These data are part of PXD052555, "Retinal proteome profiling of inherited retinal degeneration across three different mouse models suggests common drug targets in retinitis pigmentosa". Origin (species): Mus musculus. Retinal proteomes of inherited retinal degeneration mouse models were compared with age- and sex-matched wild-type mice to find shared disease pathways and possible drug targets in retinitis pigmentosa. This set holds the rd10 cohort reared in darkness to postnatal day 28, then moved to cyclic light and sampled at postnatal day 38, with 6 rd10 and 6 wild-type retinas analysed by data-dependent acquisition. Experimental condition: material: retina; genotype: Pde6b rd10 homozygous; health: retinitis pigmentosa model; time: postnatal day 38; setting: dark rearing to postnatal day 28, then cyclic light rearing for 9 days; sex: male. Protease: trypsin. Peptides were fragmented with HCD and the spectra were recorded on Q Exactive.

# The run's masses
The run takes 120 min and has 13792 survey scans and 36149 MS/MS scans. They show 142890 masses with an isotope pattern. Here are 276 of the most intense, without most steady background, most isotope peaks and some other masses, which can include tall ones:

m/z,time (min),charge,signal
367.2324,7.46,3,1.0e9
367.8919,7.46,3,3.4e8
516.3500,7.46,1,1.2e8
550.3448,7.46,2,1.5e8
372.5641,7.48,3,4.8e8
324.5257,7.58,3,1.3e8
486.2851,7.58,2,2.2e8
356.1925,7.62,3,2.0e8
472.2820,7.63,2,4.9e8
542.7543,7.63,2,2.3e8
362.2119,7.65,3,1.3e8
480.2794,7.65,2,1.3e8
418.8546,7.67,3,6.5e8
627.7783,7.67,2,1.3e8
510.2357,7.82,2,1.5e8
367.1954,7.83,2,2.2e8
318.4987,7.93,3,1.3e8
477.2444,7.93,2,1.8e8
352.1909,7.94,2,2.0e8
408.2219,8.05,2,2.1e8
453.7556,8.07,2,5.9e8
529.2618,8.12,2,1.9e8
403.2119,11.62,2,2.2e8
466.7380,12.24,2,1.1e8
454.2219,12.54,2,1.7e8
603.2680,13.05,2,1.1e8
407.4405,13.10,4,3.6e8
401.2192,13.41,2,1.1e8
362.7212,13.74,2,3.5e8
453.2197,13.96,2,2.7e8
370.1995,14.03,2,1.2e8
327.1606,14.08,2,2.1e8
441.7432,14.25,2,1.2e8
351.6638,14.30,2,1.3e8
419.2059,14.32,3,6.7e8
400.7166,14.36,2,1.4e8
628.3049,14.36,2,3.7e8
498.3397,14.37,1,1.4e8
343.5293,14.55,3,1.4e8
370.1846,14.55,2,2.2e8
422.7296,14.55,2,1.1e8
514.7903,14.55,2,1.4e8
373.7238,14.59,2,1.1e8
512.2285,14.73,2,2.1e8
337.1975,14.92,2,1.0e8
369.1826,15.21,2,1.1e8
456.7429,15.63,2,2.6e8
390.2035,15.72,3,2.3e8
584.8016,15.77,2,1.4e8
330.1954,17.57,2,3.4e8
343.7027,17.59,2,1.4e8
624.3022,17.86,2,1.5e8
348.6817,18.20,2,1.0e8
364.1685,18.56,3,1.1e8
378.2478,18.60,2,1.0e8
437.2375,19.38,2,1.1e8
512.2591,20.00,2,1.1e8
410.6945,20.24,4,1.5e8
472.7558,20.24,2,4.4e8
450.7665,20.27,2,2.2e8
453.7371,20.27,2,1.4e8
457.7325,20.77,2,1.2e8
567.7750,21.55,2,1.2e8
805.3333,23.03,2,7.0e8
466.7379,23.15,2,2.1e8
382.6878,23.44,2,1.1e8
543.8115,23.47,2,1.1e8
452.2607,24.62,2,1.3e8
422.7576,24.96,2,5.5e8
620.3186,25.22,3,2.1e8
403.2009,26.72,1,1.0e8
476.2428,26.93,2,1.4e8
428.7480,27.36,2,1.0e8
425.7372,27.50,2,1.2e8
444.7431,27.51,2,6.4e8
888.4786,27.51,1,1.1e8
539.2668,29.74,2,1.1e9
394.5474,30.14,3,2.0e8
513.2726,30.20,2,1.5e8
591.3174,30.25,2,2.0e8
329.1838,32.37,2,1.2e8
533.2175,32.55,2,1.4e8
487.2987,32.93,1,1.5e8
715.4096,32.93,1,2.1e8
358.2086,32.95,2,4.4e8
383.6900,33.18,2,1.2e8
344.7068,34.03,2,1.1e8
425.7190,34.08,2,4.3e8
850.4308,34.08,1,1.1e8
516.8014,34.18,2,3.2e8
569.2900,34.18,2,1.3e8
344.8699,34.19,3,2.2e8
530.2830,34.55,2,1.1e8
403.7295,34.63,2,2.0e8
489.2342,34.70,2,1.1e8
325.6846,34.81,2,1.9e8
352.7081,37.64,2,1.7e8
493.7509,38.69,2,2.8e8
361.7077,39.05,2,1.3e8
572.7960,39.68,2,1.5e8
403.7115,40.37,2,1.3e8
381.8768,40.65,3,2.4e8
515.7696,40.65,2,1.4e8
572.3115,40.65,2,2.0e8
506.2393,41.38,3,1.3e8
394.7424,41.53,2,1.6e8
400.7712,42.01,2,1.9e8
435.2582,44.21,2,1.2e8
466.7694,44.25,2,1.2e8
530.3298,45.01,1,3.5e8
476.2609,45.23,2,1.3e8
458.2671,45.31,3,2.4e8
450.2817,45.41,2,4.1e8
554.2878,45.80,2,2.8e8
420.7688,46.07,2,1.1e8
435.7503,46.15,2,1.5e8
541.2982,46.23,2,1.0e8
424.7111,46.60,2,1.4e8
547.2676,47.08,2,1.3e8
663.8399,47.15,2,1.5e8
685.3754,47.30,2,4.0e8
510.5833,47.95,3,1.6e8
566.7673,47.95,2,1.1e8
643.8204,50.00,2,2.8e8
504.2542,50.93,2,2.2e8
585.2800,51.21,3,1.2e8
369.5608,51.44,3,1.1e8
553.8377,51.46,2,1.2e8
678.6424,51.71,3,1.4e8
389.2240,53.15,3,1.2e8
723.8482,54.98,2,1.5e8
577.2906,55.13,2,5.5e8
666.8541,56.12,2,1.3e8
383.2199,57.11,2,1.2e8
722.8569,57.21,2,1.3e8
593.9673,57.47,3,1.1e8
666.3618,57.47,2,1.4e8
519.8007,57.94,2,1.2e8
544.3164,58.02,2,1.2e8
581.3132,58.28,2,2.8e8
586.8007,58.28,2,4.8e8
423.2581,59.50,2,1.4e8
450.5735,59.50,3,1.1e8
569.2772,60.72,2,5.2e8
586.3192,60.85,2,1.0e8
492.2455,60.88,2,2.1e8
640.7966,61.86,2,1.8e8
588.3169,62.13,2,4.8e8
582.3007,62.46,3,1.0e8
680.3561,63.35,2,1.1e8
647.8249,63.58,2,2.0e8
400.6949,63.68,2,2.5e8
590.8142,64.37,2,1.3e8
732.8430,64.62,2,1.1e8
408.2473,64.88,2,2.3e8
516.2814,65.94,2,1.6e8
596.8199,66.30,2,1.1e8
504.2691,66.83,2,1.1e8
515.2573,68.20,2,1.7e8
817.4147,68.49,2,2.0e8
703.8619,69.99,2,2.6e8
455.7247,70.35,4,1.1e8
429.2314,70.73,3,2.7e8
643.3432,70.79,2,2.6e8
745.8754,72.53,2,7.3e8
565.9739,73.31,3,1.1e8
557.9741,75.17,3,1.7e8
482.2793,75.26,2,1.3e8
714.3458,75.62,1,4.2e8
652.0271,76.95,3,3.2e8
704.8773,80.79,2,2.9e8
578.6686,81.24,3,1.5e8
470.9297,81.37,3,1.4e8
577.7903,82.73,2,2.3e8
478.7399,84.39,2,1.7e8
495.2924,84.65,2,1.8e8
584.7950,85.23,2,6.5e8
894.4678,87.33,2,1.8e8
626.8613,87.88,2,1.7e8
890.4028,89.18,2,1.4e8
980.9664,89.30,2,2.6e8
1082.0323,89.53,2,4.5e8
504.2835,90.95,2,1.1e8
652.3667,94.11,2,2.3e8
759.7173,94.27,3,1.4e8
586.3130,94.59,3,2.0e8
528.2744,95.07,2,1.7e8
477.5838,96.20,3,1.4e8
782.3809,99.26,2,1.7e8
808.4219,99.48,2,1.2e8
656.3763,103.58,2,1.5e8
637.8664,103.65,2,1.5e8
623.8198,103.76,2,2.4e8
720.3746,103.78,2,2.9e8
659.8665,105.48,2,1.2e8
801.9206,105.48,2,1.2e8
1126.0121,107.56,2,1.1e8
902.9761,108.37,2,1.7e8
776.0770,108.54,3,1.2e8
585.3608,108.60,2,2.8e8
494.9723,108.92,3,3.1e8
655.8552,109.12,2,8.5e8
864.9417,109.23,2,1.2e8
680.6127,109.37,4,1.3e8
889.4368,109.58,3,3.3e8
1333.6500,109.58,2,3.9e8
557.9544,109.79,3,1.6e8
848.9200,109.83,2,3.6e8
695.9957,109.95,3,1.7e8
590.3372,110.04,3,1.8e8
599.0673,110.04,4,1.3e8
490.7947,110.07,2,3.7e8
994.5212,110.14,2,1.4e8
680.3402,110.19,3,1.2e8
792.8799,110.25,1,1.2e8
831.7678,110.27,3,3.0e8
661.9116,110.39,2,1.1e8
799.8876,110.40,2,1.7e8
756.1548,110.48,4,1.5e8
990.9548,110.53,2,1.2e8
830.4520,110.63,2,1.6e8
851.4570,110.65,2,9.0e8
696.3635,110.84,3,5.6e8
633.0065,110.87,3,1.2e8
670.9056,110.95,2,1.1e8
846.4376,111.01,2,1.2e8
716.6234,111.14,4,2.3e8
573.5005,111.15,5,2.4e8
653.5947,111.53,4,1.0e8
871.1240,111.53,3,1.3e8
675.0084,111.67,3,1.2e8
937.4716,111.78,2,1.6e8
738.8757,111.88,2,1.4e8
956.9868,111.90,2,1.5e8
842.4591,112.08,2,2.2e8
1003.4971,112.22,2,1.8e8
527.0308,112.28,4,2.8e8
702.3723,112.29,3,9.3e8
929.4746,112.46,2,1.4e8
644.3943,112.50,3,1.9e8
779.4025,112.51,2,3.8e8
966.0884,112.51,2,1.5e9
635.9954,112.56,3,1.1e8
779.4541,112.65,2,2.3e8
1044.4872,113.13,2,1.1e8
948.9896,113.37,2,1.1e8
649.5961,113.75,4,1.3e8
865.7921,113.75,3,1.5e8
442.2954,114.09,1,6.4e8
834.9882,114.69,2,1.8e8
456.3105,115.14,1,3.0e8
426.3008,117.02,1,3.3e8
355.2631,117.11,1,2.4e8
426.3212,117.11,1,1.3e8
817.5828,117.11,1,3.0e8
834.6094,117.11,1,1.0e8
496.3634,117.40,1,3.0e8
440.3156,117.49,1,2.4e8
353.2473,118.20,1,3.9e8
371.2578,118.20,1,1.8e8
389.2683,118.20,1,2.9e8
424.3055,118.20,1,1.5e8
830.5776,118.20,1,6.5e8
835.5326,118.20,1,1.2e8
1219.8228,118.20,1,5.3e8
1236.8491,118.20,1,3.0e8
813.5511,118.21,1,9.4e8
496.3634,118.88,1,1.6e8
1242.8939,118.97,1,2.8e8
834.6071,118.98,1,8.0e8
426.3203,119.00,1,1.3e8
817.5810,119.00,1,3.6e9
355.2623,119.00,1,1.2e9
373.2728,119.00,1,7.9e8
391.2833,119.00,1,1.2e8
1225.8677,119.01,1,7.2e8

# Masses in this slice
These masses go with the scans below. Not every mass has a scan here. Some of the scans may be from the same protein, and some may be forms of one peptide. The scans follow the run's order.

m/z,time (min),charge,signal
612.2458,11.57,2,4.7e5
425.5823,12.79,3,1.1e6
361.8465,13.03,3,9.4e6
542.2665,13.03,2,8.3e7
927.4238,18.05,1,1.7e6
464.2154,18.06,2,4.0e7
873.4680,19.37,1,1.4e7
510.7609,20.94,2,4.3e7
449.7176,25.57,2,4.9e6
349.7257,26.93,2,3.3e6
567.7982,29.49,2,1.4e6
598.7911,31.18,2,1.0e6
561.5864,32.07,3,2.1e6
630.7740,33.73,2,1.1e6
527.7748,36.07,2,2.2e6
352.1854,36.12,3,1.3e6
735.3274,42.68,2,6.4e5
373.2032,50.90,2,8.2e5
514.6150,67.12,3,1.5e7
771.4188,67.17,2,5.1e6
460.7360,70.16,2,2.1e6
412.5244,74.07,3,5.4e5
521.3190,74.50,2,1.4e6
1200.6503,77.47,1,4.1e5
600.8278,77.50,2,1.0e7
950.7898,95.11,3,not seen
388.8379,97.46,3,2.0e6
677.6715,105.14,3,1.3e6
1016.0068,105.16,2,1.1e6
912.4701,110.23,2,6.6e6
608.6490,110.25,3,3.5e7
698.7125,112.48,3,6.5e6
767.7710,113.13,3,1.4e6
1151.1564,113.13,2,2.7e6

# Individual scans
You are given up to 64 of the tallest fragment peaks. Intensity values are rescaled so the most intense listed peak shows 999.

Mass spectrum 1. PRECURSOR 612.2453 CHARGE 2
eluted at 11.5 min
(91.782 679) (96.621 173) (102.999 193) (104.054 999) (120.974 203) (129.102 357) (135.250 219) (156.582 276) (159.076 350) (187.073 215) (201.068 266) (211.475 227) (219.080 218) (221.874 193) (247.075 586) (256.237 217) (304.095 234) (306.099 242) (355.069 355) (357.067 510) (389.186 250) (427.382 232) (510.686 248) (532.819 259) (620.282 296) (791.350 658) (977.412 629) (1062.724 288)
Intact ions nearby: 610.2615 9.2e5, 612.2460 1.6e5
Candidates:
  MDGEGNAEDGTK, probability 90%
From: Sodium channel regulatory subunit beta-2 (Scn2b, Q56A07)
Assignments: 104.054: imm. M, 129.102: y1-H2O, 219.080: a2, 247.075: b2, 304.095: b3, 620.282: y6, 791.350: y8, 977.412: y10

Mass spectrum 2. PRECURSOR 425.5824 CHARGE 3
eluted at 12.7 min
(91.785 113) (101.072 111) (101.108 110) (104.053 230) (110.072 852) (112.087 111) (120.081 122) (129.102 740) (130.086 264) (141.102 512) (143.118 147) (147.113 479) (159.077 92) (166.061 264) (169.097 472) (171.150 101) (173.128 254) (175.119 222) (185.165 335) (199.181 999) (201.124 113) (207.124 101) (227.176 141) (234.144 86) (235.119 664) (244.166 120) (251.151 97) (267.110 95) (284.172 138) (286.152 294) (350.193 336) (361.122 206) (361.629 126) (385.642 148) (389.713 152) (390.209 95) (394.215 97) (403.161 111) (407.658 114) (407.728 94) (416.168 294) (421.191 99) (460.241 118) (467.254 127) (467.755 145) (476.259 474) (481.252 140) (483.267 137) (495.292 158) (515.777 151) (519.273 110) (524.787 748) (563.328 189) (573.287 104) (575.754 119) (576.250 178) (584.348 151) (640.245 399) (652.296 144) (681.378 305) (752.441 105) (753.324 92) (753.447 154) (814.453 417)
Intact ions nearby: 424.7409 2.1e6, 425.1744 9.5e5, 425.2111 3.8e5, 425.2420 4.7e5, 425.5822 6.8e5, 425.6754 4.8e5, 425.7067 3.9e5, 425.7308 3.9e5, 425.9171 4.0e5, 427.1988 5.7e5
Candidates:
  LIPHSSSHRIK, probability 90%
From: Gamma-crystallin E (Cryge, Q03740)
Assignments: 101.108: imm. K, 110.072: imm. H, 112.087: imm. R-NH3, 129.102: y1-H2O, 130.086: y1-NH3, 147.113: y1, 199.181: a2, 227.176: b2, 350.193: y9^3+, 407.728: y7^2+, 467.254: y8-H2O^2+, 467.755: y8-H2O^2+ 13C, 476.259: y8^2+, 515.777: y9-H2O^2+, 524.787: y9^2+, 814.453: y7

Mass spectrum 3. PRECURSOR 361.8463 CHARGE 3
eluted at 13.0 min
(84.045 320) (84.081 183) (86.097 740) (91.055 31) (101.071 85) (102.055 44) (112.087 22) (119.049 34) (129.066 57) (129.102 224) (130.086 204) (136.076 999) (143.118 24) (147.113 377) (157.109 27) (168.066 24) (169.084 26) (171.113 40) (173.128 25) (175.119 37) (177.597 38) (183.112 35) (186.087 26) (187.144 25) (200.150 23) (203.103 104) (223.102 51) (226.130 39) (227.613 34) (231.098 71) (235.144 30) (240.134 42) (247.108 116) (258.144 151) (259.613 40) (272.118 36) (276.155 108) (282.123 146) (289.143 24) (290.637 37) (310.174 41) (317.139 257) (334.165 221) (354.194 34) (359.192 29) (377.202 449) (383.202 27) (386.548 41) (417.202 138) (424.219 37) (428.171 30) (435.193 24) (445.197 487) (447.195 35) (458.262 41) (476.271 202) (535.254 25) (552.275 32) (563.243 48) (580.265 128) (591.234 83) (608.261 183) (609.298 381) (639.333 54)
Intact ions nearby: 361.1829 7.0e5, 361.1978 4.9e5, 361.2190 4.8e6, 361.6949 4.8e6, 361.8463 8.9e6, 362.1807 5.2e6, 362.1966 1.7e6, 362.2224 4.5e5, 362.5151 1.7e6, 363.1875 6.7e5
Candidates:
  RC(cam)QYVTEK, probability 99%
From: Fructose-bisphosphate aldolase C (Aldoc, P05063) (or a close relative)
Assignments: 84.045: imm. E-H2O, 84.081: imm. K-NH3, 101.071: imm. Q, 102.055: imm. E, 112.087: imm. R-NH3, 129.102: y1-H2O, 130.086: y1-NH3, 136.076: imm. Y, 147.113: y1, 203.103: int TE-CO, 223.102: b3^2+, 231.098: int TE, 258.144: y2-H2O, 276.155: y2, 289.143: a2, 317.139: b2, 359.192: y3-H2O, 377.202: y3, 417.202: a3, 428.171: b3-NH3, 445.197: b3, 458.262: y4-H2O, 476.271: y4, 580.265: a4, 591.234: b4-NH3, 608.261: b4, 639.333: y5

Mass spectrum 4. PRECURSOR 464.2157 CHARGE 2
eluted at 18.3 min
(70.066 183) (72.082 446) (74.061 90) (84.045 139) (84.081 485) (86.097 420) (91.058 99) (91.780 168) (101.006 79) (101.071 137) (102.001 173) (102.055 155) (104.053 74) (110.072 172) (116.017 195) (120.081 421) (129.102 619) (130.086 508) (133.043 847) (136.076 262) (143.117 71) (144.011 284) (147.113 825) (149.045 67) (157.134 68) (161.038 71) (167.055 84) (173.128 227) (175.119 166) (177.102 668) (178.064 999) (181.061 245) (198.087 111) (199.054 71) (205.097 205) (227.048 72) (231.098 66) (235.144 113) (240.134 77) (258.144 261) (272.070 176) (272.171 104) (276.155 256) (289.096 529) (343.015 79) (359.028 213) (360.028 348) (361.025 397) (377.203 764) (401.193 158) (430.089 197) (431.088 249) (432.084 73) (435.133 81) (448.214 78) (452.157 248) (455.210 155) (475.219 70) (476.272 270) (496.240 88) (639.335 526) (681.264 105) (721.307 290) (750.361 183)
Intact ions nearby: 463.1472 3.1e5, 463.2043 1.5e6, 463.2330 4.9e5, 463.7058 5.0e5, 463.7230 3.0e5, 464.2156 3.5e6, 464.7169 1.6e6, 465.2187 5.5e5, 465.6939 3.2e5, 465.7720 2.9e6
Against scan 3, this peptide measures about 156.10 Da lighter. Recurring here: that scan's y1, y2, y3, y4 and y5. Shifted by that mass: scan 3's b3 to 289.096 (b2 here), b4 to 452.157 (b3 here).
Candidates:
  C(cam)QYVTEK, probability 99%
From: Fructose-bisphosphate aldolase C (Aldoc, P05063) (or a close relative)
Assignments: 72.082: imm. V, 74.061: imm. T, 84.045: imm. E-H2O, 84.081: imm. K-NH3, 101.071: imm. Q, 102.055: imm. E, 129.102: y1-H2O, 130.086: y1-NH3, 133.043: a1, 136.076: imm. Y, 147.113: y1, 258.144: y2-H2O, 272.070: b2-NH3, 276.155: y2, 289.096: b2, 377.203: y3, 435.133: b3-NH3, 452.157: b3, 455.210: precursor-H2O^2+, 476.272: y4, 639.335: y5, 750.361: y6-NH3

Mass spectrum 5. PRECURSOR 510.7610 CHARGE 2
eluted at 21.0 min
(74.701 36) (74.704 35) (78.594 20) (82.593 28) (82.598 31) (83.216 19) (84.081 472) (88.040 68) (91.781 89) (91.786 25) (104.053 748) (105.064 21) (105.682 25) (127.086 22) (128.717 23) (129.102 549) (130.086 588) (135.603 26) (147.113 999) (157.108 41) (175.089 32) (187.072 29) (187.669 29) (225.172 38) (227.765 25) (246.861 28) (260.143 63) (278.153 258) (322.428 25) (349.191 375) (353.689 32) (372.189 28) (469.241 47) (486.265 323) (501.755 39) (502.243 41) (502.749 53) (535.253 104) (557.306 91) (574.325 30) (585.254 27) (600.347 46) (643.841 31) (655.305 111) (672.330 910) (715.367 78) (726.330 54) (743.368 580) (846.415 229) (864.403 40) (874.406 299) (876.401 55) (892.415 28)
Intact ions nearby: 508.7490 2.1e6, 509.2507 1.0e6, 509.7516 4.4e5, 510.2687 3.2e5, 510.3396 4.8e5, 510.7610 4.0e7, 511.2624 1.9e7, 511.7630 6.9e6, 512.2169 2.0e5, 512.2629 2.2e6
Candidates:
  RLTDADAMK, probability 99%
From: ATP synthase F(1) complex subunit alpha, mitochondrial (Atp5f1a, Q03265)
Assignments: 84.081: imm. K-NH3, 88.040: imm. D, 104.053: imm. M, 129.102: y1-H2O, 130.086: y1-NH3, 147.113: y1, 187.072: int DA, 260.143: y2-H2O, 278.153: y2, 349.191: y3, 372.189: b7^2+, 469.241: b4-NH3, 486.265: b4, 501.755: precursor-H2O^2+, 502.243: precursor-NH3^2+, 535.253: y5, 557.306: b5, 655.305: b6-NH3, 672.330: b6, 743.368: b7, 846.415: a8, 864.403: y8, 874.406: b8

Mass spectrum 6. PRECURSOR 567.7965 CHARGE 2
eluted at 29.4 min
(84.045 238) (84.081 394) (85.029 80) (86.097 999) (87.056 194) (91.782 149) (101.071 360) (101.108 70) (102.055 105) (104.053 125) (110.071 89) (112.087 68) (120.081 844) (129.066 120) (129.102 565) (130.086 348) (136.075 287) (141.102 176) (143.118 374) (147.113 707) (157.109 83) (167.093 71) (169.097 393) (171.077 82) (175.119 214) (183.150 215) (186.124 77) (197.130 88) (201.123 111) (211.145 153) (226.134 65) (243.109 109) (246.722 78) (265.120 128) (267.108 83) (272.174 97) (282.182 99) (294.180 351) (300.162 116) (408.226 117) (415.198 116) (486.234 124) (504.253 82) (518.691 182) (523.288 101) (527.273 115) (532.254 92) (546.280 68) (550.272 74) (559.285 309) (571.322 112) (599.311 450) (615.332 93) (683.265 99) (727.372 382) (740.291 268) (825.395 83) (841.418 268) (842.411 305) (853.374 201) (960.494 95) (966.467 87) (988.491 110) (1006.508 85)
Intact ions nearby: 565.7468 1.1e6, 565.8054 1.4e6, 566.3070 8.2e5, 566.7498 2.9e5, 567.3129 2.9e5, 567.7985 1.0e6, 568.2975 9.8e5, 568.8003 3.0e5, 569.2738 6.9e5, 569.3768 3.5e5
Candidates:
  REEAIQNFK, probability 99%
From: Transcription elongation regulator 1 (Tcerg1, Q8CGF7)
Assignments: 84.045: imm. E-H2O, 84.081: imm. K-NH3, 86.097: imm. L/I, 87.056: imm. N, 101.071: imm. Q, 101.108: imm. K, 102.055: imm. E, 112.087: imm. R-NH3, 120.081: imm. F, 129.102: y1-H2O, 130.086: y1-NH3, 147.113: y1, 243.109: int QN, 294.180: y2, 300.162: b5^2+, 408.226: y3, 415.198: b3, 486.234: b4, 559.285: precursor-NH3^2+, 571.322: a5, 599.311: b5, 727.372: b6, 841.418: b7, 960.494: y8-H2O, 988.491: b8

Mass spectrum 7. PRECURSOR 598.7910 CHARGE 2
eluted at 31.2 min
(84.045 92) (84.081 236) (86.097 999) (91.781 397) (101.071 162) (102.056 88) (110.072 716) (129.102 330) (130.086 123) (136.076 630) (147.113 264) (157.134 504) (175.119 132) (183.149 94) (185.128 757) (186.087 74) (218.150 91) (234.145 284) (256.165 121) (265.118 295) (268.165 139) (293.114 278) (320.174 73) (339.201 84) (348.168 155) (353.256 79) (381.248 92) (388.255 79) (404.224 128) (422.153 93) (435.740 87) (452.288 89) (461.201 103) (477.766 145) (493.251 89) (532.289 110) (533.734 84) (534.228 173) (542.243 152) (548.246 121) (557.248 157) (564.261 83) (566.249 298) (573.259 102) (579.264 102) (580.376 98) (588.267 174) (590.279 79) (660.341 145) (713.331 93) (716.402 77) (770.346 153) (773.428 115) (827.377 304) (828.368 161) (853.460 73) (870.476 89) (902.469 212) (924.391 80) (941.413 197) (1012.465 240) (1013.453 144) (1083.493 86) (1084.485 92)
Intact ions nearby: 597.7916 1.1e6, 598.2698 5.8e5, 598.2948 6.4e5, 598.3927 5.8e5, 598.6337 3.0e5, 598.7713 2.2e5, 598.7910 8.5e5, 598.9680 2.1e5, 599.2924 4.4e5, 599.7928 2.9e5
Candidates:
  IAANGGGYC(cam)VSK, probability 99%
From: Retinol dehydrogenase 5 (Rdh5, O55240)
Assignments: 84.081: imm. K-NH3, 86.097: imm. L/I, 129.102: y1-H2O, 130.086: y1-NH3, 136.076: imm. Y, 147.113: y1, 157.134: a2, 185.128: b2, 186.087: int AN, 234.145: y2, 256.165: b3, 348.168: y6-H2O^2+, 493.251: y4, 533.734: y11-NH3^2+, 542.243: y11^2+, 590.279: precursor-NH3^2+, 713.331: y6, 770.346: y7, 827.377: y8, 924.391: y9-NH3, 941.413: y9, 1012.465: y10, 1083.493: y11

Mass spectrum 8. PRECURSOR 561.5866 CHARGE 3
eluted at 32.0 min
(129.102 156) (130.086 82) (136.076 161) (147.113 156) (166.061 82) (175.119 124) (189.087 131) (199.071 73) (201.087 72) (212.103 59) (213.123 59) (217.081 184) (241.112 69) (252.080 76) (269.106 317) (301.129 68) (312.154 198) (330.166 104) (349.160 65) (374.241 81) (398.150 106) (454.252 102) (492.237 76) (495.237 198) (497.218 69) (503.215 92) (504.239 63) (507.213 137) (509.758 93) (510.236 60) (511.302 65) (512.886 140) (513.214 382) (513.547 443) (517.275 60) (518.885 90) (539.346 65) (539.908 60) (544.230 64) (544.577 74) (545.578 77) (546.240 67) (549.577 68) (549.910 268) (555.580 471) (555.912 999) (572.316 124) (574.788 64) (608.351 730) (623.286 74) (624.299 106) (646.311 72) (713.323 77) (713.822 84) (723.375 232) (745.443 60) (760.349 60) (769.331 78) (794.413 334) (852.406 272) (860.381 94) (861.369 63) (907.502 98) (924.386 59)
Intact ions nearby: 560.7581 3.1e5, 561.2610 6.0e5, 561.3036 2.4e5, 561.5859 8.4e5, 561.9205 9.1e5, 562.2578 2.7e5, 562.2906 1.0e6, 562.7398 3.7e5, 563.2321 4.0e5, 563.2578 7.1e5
Candidates: unidentified

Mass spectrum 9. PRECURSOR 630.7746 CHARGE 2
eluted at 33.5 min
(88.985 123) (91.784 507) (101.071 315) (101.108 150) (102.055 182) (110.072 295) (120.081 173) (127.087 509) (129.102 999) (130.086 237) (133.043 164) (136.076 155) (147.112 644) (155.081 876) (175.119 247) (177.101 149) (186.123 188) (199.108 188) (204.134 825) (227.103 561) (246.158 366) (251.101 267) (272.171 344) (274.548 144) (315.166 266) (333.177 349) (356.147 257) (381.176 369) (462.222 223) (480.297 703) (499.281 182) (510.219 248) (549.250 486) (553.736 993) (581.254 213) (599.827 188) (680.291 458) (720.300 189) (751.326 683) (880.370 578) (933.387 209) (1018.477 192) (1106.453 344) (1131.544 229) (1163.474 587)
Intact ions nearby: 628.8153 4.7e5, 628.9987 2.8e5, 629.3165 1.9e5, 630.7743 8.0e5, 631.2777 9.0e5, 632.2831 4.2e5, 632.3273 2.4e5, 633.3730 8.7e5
Candidates:
  PGPEEAMSEEGK, probability 99%
From: Microtubule-associated protein 1A (Map1a, Q9QYR6)
Assignments: 101.108: imm. K, 102.055: imm. E, 127.087: a2, 129.102: y1-H2O, 130.086: y1-NH3, 147.112: y1, 155.081: b2, 186.123: y2-H2O, 199.108: int PE-CO, 204.134: y2, 227.103: int PE, 315.166: y3-H2O, 333.177: y3, 356.147: int PEE, 381.176: b4, 462.222: y4, 510.219: b5, 549.250: y5, 553.736: y10^2+, 581.254: b6, 680.291: y6, 751.326: y7, 880.370: y8

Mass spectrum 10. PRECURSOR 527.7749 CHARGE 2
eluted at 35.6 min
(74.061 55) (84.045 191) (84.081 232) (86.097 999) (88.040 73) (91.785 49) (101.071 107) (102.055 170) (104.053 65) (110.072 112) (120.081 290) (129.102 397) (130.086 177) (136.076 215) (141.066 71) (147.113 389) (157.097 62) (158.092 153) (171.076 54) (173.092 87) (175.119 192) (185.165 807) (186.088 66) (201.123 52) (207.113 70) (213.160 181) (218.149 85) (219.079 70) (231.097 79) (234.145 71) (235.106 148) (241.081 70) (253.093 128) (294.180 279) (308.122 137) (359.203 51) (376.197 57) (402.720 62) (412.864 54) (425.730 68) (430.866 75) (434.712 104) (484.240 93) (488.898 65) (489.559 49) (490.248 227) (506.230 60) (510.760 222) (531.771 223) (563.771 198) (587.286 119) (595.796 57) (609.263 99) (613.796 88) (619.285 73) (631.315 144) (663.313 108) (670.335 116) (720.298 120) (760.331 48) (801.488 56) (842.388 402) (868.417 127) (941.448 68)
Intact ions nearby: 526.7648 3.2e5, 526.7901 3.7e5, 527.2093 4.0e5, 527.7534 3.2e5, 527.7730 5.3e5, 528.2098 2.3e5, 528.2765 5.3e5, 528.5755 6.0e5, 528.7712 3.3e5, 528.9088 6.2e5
Candidates:
  LVGDSVSYSK, probability 99%
From: Sodium-dependent phosphate transporter 2 (Slc20a2, Q80UP8)
Assignments: 84.081: imm. K-NH3, 86.097: imm. L/I, 88.040: imm. D, 129.102: y1-H2O, 130.086: y1-NH3, 136.076: imm. Y, 147.113: y1, 185.165: a2, 213.160: b2, 234.145: y2, 484.240: y4, 670.335: y6, 842.388: y8, 941.448: y9

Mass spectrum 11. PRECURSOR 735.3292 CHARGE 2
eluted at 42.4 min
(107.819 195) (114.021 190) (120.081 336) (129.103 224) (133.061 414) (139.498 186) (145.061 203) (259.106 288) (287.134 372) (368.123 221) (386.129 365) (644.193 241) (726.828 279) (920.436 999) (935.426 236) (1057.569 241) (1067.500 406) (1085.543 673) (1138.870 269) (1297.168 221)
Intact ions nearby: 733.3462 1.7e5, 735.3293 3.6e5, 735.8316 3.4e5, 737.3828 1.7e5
Candidates:
  C(cam)GANFLQEDC(cam)KK, probability 60%
From: Runt-related transcription factor 2 (Runx2, Q08775), if the peptide is right
Assignments: 120.081: imm. F, 129.103: y1-H2O, 726.828: precursor-NH3^2+, 920.436: y7, 1067.500: y8

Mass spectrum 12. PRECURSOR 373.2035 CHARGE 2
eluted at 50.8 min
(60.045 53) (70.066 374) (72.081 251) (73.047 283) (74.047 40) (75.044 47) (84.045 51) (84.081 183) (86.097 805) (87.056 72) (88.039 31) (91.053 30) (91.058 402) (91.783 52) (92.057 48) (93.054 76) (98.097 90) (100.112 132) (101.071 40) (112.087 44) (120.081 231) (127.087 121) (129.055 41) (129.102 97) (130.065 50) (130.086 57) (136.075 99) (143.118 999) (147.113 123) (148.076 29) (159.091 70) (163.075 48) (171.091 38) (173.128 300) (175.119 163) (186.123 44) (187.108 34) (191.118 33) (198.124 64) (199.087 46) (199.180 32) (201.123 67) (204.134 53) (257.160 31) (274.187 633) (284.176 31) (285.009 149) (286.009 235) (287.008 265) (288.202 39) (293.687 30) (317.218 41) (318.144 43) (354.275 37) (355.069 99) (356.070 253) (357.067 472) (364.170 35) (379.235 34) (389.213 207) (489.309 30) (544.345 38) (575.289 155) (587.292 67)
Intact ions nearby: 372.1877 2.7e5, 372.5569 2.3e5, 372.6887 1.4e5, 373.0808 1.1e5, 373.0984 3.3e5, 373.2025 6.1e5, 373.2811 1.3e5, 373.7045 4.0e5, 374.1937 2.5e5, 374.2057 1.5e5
Candidates: unidentified

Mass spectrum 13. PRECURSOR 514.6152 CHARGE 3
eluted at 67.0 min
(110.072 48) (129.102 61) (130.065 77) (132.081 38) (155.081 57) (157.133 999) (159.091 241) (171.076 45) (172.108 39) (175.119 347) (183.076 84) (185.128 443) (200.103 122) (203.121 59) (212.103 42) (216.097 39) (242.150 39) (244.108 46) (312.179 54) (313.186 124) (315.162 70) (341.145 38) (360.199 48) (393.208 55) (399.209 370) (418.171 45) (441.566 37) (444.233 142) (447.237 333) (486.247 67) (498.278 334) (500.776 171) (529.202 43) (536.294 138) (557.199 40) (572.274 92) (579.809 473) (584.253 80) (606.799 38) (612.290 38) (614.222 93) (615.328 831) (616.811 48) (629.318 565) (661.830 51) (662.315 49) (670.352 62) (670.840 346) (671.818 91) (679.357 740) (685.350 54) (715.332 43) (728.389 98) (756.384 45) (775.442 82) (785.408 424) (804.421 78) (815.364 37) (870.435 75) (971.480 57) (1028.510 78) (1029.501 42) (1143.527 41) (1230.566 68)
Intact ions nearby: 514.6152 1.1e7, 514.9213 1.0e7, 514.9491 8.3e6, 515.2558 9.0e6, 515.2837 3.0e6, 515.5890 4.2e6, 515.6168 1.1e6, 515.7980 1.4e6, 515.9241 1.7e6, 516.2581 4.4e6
Candidates:
  ALQASALNAWRGQR, probability 99%
From: Fructose-bisphosphate aldolase C (Aldoc, P05063)
Assignments: 157.133: a2, 159.091: imm. W, 172.108: int QA-CO, 175.119: y1, 185.128: b2, 200.103: int QA, 242.150: int LQ, 313.186: b3, 360.199: y3, 444.233: y7^2+, 500.776: y8^2+, 536.294: y9^2+, 579.809: y10^2+, 615.328: y11^2+, 670.352: y12-H2O^2+, 670.840: y12-NH3^2+, 679.357: y12^2+, 685.350: y5-NH3, 756.384: y6-NH3, 870.435: y7-NH3

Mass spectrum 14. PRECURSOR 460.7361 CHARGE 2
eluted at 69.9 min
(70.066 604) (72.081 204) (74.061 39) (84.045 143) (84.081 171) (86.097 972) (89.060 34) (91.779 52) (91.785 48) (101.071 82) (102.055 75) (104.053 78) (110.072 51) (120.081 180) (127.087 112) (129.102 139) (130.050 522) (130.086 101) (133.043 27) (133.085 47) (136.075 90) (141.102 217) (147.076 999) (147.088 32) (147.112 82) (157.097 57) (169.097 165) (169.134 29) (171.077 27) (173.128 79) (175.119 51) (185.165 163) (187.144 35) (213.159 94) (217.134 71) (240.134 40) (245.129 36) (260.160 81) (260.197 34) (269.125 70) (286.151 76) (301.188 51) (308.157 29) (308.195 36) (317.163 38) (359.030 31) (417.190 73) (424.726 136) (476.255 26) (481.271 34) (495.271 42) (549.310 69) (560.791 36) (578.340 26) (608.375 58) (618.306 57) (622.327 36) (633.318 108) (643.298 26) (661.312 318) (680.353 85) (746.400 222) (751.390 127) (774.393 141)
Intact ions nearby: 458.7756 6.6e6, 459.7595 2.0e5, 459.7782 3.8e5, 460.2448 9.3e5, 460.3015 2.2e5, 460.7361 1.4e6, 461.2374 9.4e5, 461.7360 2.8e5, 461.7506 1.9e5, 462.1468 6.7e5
Candidates:
  ERMPFIQ, probability 70%
  REMPFIQ, probability 25%
Two adjacent residues could be the other way round.
From: Synaptic vesicle membrane protein VAT-1 homolog-like (Vat1l, Q80TB8), if the peptide is right
Assignments for the first candidate: 70.066: imm. P, 84.045: imm. E-H2O, 86.097: imm. L/I, 101.071: imm. Q, 102.055: a1, 104.053: imm. M, 120.081: imm. F, 130.050: y1-NH3, 147.076: y1, 217.134: int PF-CO, 245.129: int PF, 260.160: y2, 269.125: b2-NH3, 286.151: b2, 417.190: b3, 633.318: a5, 643.298: b5-H2O, 661.312: b5, 746.400: a6, 774.393: b6

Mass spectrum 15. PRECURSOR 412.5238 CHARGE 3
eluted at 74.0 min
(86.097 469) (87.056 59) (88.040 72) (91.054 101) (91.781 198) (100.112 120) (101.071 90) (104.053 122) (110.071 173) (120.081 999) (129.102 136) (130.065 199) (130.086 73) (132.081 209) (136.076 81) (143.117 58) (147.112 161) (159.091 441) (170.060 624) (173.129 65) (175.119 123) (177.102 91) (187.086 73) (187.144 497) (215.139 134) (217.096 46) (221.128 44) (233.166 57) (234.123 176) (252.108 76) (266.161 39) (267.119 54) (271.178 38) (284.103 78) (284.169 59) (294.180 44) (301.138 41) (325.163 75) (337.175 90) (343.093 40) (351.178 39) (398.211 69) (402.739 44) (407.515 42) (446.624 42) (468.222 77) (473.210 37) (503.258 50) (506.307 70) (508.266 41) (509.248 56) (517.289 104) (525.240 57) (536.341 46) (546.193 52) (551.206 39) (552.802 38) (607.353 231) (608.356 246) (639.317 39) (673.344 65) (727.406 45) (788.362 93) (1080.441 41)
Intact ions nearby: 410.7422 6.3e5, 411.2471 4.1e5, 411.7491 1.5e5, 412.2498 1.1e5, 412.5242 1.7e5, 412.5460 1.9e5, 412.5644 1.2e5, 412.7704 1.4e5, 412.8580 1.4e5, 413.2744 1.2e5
Candidates:
  WNFDFQNHK, probability 99%
From: Cyclin-dependent kinase inhibitor 1B (Cdkn1b, P46414)
Assignments: 87.056: imm. N, 88.040: imm. D, 101.071: imm. Q, 110.071: imm. H, 120.081: imm. F, 129.102: y1-H2O, 130.086: y1-NH3, 147.112: y1, 159.091: imm. W, 266.161: y2-H2O, 284.103: b2-NH3, 284.169: y2, 337.175: y5^2+, 398.211: y3, 468.222: y7^2+, 509.248: y4-NH3, 525.240: y8^2+, 546.193: b4-NH3, 673.344: y5, 788.362: y6

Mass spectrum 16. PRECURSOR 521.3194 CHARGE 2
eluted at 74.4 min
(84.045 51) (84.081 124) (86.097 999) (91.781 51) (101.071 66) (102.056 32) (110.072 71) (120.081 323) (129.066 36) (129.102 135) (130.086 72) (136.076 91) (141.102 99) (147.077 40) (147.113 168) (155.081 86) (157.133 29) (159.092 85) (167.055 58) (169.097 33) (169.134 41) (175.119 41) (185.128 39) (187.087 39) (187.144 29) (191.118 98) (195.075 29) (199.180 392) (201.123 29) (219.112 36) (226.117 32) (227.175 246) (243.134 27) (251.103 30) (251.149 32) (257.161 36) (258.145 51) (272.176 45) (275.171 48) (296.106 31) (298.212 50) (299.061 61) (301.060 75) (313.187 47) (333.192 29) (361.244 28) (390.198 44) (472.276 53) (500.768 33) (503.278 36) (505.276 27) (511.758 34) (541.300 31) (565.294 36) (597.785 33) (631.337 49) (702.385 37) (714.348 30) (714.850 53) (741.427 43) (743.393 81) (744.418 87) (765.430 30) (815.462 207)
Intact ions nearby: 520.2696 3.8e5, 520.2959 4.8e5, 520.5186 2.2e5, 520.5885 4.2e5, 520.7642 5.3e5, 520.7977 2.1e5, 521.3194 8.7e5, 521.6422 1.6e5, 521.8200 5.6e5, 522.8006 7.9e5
Candidates:
  LLALQLDQK, probability 99%
From: Retinol dehydrogenase 5 (Rdh5, O55240)
Assignments: 84.045: imm. Q-NH3, 84.081: imm. K-NH3, 86.097: imm. L/I, 101.071: imm. Q, 129.102: y1-H2O, 130.086: y1-NH3, 147.113: y1, 157.133: int LA-CO, 185.128: int LA, 199.180: a2, 227.175: b2, 257.161: y2-H2O, 258.145: y2-NH3, 275.171: y2, 298.212: b3, 313.187: int ALQ, 390.198: y3, 503.278: y4, 631.337: y5, 744.418: y6, 815.462: y7

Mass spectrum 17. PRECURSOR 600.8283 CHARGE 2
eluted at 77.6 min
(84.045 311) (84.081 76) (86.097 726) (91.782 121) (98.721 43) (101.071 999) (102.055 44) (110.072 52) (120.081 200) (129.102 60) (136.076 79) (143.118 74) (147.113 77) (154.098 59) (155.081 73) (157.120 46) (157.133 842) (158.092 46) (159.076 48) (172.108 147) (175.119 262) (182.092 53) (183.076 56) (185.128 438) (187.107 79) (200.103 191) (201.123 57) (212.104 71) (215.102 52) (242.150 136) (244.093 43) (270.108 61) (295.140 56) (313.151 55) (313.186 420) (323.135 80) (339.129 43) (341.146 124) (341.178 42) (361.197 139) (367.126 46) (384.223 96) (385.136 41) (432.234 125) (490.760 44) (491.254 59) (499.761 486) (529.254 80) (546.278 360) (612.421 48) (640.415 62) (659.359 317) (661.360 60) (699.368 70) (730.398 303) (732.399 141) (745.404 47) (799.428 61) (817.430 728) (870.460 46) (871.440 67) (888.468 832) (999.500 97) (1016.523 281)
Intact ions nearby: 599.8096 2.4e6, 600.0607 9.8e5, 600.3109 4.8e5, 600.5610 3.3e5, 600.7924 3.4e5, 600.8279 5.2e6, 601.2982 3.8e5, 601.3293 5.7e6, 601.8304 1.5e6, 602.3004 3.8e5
Against scan 13, the neutral mass is about 341.18 Da lighter. Recurring here: scan 13's b2, b3 and y1.
Candidates:
  ALQASALNAWR, probability 99%
From: Fructose-bisphosphate aldolase C (Aldoc, P05063)
Assignments: 84.045: imm. Q-NH3, 86.097: imm. L/I, 101.071: imm. Q, 157.133: a2, 158.092: y1-NH3, 159.076: int AS, 172.108: int QA-CO, 175.119: y1, 185.128: b2, 200.103: int QA, 242.150: int LQ, 313.186: b3, 361.197: y2, 384.223: b4, 432.234: y3, 499.761: y9-H2O^2+, 529.254: y4-NH3, 546.278: y4, 659.359: y5, 730.398: y6, 817.430: y7, 870.460: y8-H2O, 871.440: y8-NH3, 888.468: y8, 999.500: y9-NH3, 1016.523: y9

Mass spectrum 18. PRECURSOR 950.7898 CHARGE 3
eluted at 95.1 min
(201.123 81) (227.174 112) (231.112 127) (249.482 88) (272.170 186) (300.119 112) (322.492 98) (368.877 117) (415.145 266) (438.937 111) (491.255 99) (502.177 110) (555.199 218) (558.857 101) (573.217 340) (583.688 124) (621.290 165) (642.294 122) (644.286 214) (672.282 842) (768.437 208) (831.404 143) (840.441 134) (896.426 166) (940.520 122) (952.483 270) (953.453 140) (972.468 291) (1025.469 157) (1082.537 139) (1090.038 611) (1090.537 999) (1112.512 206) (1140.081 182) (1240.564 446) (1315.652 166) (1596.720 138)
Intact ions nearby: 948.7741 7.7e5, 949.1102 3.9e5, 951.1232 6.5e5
Candidates:
  PSDDSAVPLTSLAGEAVGASEGTSAGNHPR, probability 90%
From: Sodium-dependent phosphate transporter 2 (Slc20a2, Q80UP8)
Assignments: 201.123: int SL, 272.170: y2, 300.119: b3, 415.145: b4, 502.177: b5, 555.199: b6-H2O, 573.217: b6, 644.286: a7, 672.282: b7, 896.426: y9, 1025.469: y10, 1090.038: y23^2+, 1090.537: y23^2+ 13C, 1112.512: y11, 1240.564: y13, 1596.720: y17

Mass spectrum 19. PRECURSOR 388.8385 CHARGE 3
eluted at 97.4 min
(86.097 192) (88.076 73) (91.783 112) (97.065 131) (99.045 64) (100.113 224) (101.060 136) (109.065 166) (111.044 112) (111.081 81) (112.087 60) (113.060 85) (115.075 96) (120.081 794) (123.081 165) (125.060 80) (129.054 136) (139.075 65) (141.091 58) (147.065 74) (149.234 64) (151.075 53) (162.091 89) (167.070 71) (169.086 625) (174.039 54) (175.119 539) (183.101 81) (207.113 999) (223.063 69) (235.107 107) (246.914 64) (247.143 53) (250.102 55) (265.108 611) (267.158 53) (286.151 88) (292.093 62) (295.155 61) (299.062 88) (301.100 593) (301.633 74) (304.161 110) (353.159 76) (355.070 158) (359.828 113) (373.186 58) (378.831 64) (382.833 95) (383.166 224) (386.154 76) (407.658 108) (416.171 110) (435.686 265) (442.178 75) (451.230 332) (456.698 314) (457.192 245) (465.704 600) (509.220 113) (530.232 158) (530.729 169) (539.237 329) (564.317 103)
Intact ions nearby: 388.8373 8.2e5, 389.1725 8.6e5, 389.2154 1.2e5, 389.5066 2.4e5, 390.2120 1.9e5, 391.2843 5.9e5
Candidates:
  FSVKM(ox)VEDR with a calcium ion in place of two protons (+37.947 Da) (unlocalised), probability 90%
From: Cilia and flagella associated protein 100 (Cfap100, A0A0N4SUU7)
Assignments: 112.087: imm. R-NH3, 120.081: imm. F, 175.119: y1, 207.113: a2, 235.107: b2, 382.833: precursor-H2O^3+, 383.166: precursor-NH3^3+, 407.658: y6-NH3^2+, 416.171: y6^2+, 456.698: y7-H2O^2+, 457.192: y7-NH3^2+, 465.704: y7^2+, 509.220: y8^2+

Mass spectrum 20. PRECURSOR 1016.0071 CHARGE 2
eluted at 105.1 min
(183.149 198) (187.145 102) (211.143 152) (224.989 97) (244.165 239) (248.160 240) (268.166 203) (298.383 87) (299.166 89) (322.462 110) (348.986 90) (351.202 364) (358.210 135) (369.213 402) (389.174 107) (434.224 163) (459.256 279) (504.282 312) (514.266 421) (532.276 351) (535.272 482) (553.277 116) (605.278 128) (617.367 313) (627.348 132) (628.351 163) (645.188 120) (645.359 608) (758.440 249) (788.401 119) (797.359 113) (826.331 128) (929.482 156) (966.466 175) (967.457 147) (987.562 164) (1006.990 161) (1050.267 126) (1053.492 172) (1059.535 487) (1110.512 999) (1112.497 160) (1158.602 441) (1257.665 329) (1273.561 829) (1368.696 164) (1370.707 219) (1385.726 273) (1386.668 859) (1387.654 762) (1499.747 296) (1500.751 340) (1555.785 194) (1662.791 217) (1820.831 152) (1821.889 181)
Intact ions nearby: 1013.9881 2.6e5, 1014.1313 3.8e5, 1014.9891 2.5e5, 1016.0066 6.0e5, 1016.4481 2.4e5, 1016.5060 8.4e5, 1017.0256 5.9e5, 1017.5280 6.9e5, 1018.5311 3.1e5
Candidates:
  PLGTYILYGSSNMVTGETK, probability 99%
From: Synaptic vesicle membrane protein VAT-1 homolog-like (Vat1l, Q80TB8)
Assignments: 183.149: a2, 211.143: b2, 248.160: y2, 268.166: b3, 351.202: b4-H2O, 369.213: b4, 434.224: y4, 504.282: a5, 514.266: b5-H2O, 532.276: b5, 535.272: y5, 617.367: a6, 627.348: b6-H2O, 645.359: b6, 758.440: b7, 966.466: y9, 1006.990: precursor-H2O^2+, 1053.492: y10, 1110.512: y11, 1273.561: y12, 1386.668: y13, 1499.747: y14, 1500.751: y14 13C, 1662.791: y15

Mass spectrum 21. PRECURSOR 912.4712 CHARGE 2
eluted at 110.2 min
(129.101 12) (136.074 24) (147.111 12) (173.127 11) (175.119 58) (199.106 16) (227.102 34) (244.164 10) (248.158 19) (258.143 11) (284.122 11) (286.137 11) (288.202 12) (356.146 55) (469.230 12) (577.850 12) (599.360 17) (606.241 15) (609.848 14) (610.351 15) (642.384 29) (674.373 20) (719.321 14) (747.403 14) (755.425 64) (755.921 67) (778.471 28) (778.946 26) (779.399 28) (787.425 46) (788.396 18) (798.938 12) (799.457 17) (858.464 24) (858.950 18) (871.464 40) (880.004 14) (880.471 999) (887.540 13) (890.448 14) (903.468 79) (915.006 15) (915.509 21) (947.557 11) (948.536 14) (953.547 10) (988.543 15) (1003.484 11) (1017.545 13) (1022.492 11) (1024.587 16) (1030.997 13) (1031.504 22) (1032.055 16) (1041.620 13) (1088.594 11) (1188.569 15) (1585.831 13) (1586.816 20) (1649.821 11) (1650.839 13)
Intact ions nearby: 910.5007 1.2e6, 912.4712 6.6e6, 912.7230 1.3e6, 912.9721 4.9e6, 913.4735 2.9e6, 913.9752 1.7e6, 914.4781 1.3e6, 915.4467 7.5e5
Candidates:
  YSPEEIAM(ox)ATVTALRR, probability 90%
From: Fructose-bisphosphate aldolase C (Aldoc, P05063)
Assignments: 136.074: imm. Y, 175.119: y1, 577.850: y11-CH4SO^2+, 599.360: y5-NH3, 606.241: b5, 609.848: y11^2+, 610.351: y11^2+ 13C, 674.373: y12^2+, 719.321: b6, 755.425: y14-CH4SO^2+, 755.921: y14-CH4SO^2+ 13C, 787.425: y14^2+, 880.471: precursor-CH4SO^2+, 887.540: y8, 903.468: precursor-H2O^2+, 1017.545: y9-NH3, 1041.620: y10-CH4SO, 1088.594: y10-NH3, 1649.821: b15

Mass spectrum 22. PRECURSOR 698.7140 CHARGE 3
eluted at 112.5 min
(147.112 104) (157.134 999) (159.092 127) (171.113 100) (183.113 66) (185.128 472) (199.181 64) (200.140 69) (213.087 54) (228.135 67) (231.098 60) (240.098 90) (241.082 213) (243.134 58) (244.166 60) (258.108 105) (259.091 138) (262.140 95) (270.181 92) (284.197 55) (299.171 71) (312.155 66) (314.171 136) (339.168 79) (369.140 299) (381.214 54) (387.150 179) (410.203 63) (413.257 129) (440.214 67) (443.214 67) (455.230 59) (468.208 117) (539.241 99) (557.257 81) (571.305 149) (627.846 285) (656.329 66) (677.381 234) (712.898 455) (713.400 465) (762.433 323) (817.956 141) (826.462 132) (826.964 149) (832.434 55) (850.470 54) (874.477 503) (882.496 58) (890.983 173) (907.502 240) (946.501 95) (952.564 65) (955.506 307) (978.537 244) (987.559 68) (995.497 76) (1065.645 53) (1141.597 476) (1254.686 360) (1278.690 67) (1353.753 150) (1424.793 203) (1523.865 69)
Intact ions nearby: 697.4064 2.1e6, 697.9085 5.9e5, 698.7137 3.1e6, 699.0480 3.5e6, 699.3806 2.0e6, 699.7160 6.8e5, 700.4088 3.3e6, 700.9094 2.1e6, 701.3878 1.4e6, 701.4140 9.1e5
Candidates:
  AIEEQVAVIYAGVRGYLDK, probability 99%
From: ATP synthase F(1) complex subunit alpha, mitochondrial (Atp5f1a, Q03265)
Assignments: 147.112: y1, 157.134: a2, 171.113: int VA, 185.128: b2, 200.140: int QV-CO, 228.135: int QV, 231.098: int EE-CO, 240.098: int EQ-H2O, 241.082: int EE-H2O, 243.134: int IE, 258.108: int EQ, 259.091: int EE, 262.140: y2, 270.181: int VAV, 284.197: int AVI, 299.171: int QVA, 314.171: b3, 369.140: int EEQ-H2O, 387.150: int EEQ, 443.214: b4, 571.305: y10^2+, 627.846: y11^2+, 677.381: y12^2+, 712.898: y13^2+, 713.400: y13^2+ 13C, 762.433: y14^2+, 817.956: y15-NH3^2+, 826.462: y15^2+, 826.964: y15^2+ 13C, 850.470: y7, 890.983: y16^2+, 907.502: y8, 946.501: y17-H2O^2+, 955.506: y17^2+, 978.537: y9, 1141.597: y10, 1254.686: y11, 1353.753: y12, 1424.793: y13, 1523.865: y14

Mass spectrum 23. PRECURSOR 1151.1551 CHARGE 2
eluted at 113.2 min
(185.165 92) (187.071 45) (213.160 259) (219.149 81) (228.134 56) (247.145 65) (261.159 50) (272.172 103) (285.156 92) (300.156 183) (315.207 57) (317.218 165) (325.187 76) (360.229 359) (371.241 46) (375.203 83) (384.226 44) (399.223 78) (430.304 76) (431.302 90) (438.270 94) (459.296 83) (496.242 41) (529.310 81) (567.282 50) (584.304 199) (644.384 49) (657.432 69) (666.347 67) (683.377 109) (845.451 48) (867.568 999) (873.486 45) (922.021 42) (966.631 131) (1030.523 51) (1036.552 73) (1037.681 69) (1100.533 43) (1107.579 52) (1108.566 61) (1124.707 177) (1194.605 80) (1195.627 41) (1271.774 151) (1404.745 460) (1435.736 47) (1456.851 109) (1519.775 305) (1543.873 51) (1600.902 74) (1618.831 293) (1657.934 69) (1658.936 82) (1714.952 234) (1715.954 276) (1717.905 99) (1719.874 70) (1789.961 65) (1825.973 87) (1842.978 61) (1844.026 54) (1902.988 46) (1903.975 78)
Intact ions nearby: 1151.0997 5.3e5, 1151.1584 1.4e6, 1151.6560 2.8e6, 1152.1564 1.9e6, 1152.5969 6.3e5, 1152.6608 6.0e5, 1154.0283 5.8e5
Candidates:
  VIFVQGGGSGQFSAVPLNLIGLK, probability 99%
From: Phosphoserine aminotransferase (Psat1, Q99K85)
Assignments: 185.165: a2, 213.160: b2, 219.149: int FV-CO, 228.134: int VQ, 247.145: int FV, 261.159: int IF, 285.156: int VQG, 317.218: y3, 325.187: int PLN, 360.229: b3, 375.203: int FVQ, 430.304: y4, 431.302: a4, 438.270: int PLNL, 459.296: b4, 644.384: b6, 657.432: y6, 683.377: b7-H2O, 845.451: b9, 867.568: y8, 922.021: y19^2+, 966.631: y9, 1030.523: b11, 1036.552: y21-NH3^2+, 1037.681: y10, 1124.707: y11, 1271.774: y12, 1456.851: y14, 1543.873: y15, 1600.902: y16, 1657.934: y17, 1658.936: y17 13C, 1714.952: y18, 1715.954: y18 13C, 1825.973: y19-NH3

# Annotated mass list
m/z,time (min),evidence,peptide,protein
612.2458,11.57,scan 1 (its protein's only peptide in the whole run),MDGEGNAEDGTK,Scn2b (rests on one peptide)
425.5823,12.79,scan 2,LIPHSSSHRIK,Cryge
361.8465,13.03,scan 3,RC(cam)QYVTEK,Aldoc (or a close relative)
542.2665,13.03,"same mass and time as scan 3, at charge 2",RC(cam)QYVTEK,Aldoc (or a close relative)
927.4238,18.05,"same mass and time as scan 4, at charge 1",C(cam)QYVTEK,Aldoc (or a close relative)
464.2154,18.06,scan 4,C(cam)QYVTEK,Aldoc (or a close relative)
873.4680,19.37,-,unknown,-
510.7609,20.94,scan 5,RLTDADAMK,Atp5f1a
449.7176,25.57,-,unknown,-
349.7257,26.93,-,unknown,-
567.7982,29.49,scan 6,REEAIQNFK,Tcerg1
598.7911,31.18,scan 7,IAANGGGYC(cam)VSK,Rdh5
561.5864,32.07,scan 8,unknown,-
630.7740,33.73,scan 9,PGPEEAMSEEGK,Map1a
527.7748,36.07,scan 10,LVGDSVSYSK,Slc20a2
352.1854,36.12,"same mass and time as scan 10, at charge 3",LVGDSVSYSK,Slc20a2
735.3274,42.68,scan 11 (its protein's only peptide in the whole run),C(cam)GANFLQEDC(cam)KK (uncertain),"Runx2, if the peptide is right (rests on one peptide)"
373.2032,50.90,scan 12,unknown,-
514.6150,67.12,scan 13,ALQASALNAWRGQR,Aldoc
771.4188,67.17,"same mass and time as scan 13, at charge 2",ALQASALNAWRGQR,Aldoc
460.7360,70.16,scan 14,ERMPFIQ (uncertain),"Vat1l, if the peptide is right"
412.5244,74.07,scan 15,WNFDFQNHK,Cdkn1b
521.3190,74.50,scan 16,LLALQLDQK,Rdh5
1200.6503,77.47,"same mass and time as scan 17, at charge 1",ALQASALNAWR,Aldoc
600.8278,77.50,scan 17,ALQASALNAWR,Aldoc
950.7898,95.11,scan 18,PSDDSAVPLTSLAGEAVGASEGTSAGNHPR,Slc20a2
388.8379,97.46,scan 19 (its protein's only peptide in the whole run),FSVKM(ox)VEDR + a calcium ion in place of two protons (+37.947 Da) (site open),Cfap100 (rests on one peptide)
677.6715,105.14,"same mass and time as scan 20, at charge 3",PLGTYILYGSSNMVTGETK,Vat1l
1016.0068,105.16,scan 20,PLGTYILYGSSNMVTGETK,Vat1l
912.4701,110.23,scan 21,YSPEEIAM(ox)ATVTALRR,Aldoc
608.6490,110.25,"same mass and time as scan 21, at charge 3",YSPEEIAM(ox)ATVTALRR,Aldoc
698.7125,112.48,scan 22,AIEEQVAVIYAGVRGYLDK,Atp5f1a
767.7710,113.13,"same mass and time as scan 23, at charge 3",VIFVQGGGSGQFSAVPLNLIGLK,Psat1
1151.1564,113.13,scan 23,VIFVQGGGSGQFSAVPLNLIGLK,Psat1

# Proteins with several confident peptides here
- Scans 3, 4, 13, 17 and 21: 5 peptides of Fructose-bisphosphate aldolase C (Aldoc, P05063). These scans cover residues 201-208, 244-259 and 305-318 of its 363 residues. 2 of the peptides could also come from a close relative.
- Scans 5 and 22: 2 peptides of ATP synthase F(1) complex subunit alpha, mitochondrial (Atp5f1a, Q03265). These scans cover residues 262-270 and 480-498 of its 553 residues.
- Scans 7 and 16: 2 peptides of Retinol dehydrogenase 5 (Rdh5, O55240). These scans cover residues 43-51 and 168-179 of its 318 residues.
- Scans 10 and 18: 2 peptides of Sodium-dependent phosphate transporter 2 (Slc20a2, Q80UP8). These scans cover residues 279-308 and 417-426 of its 656 residues.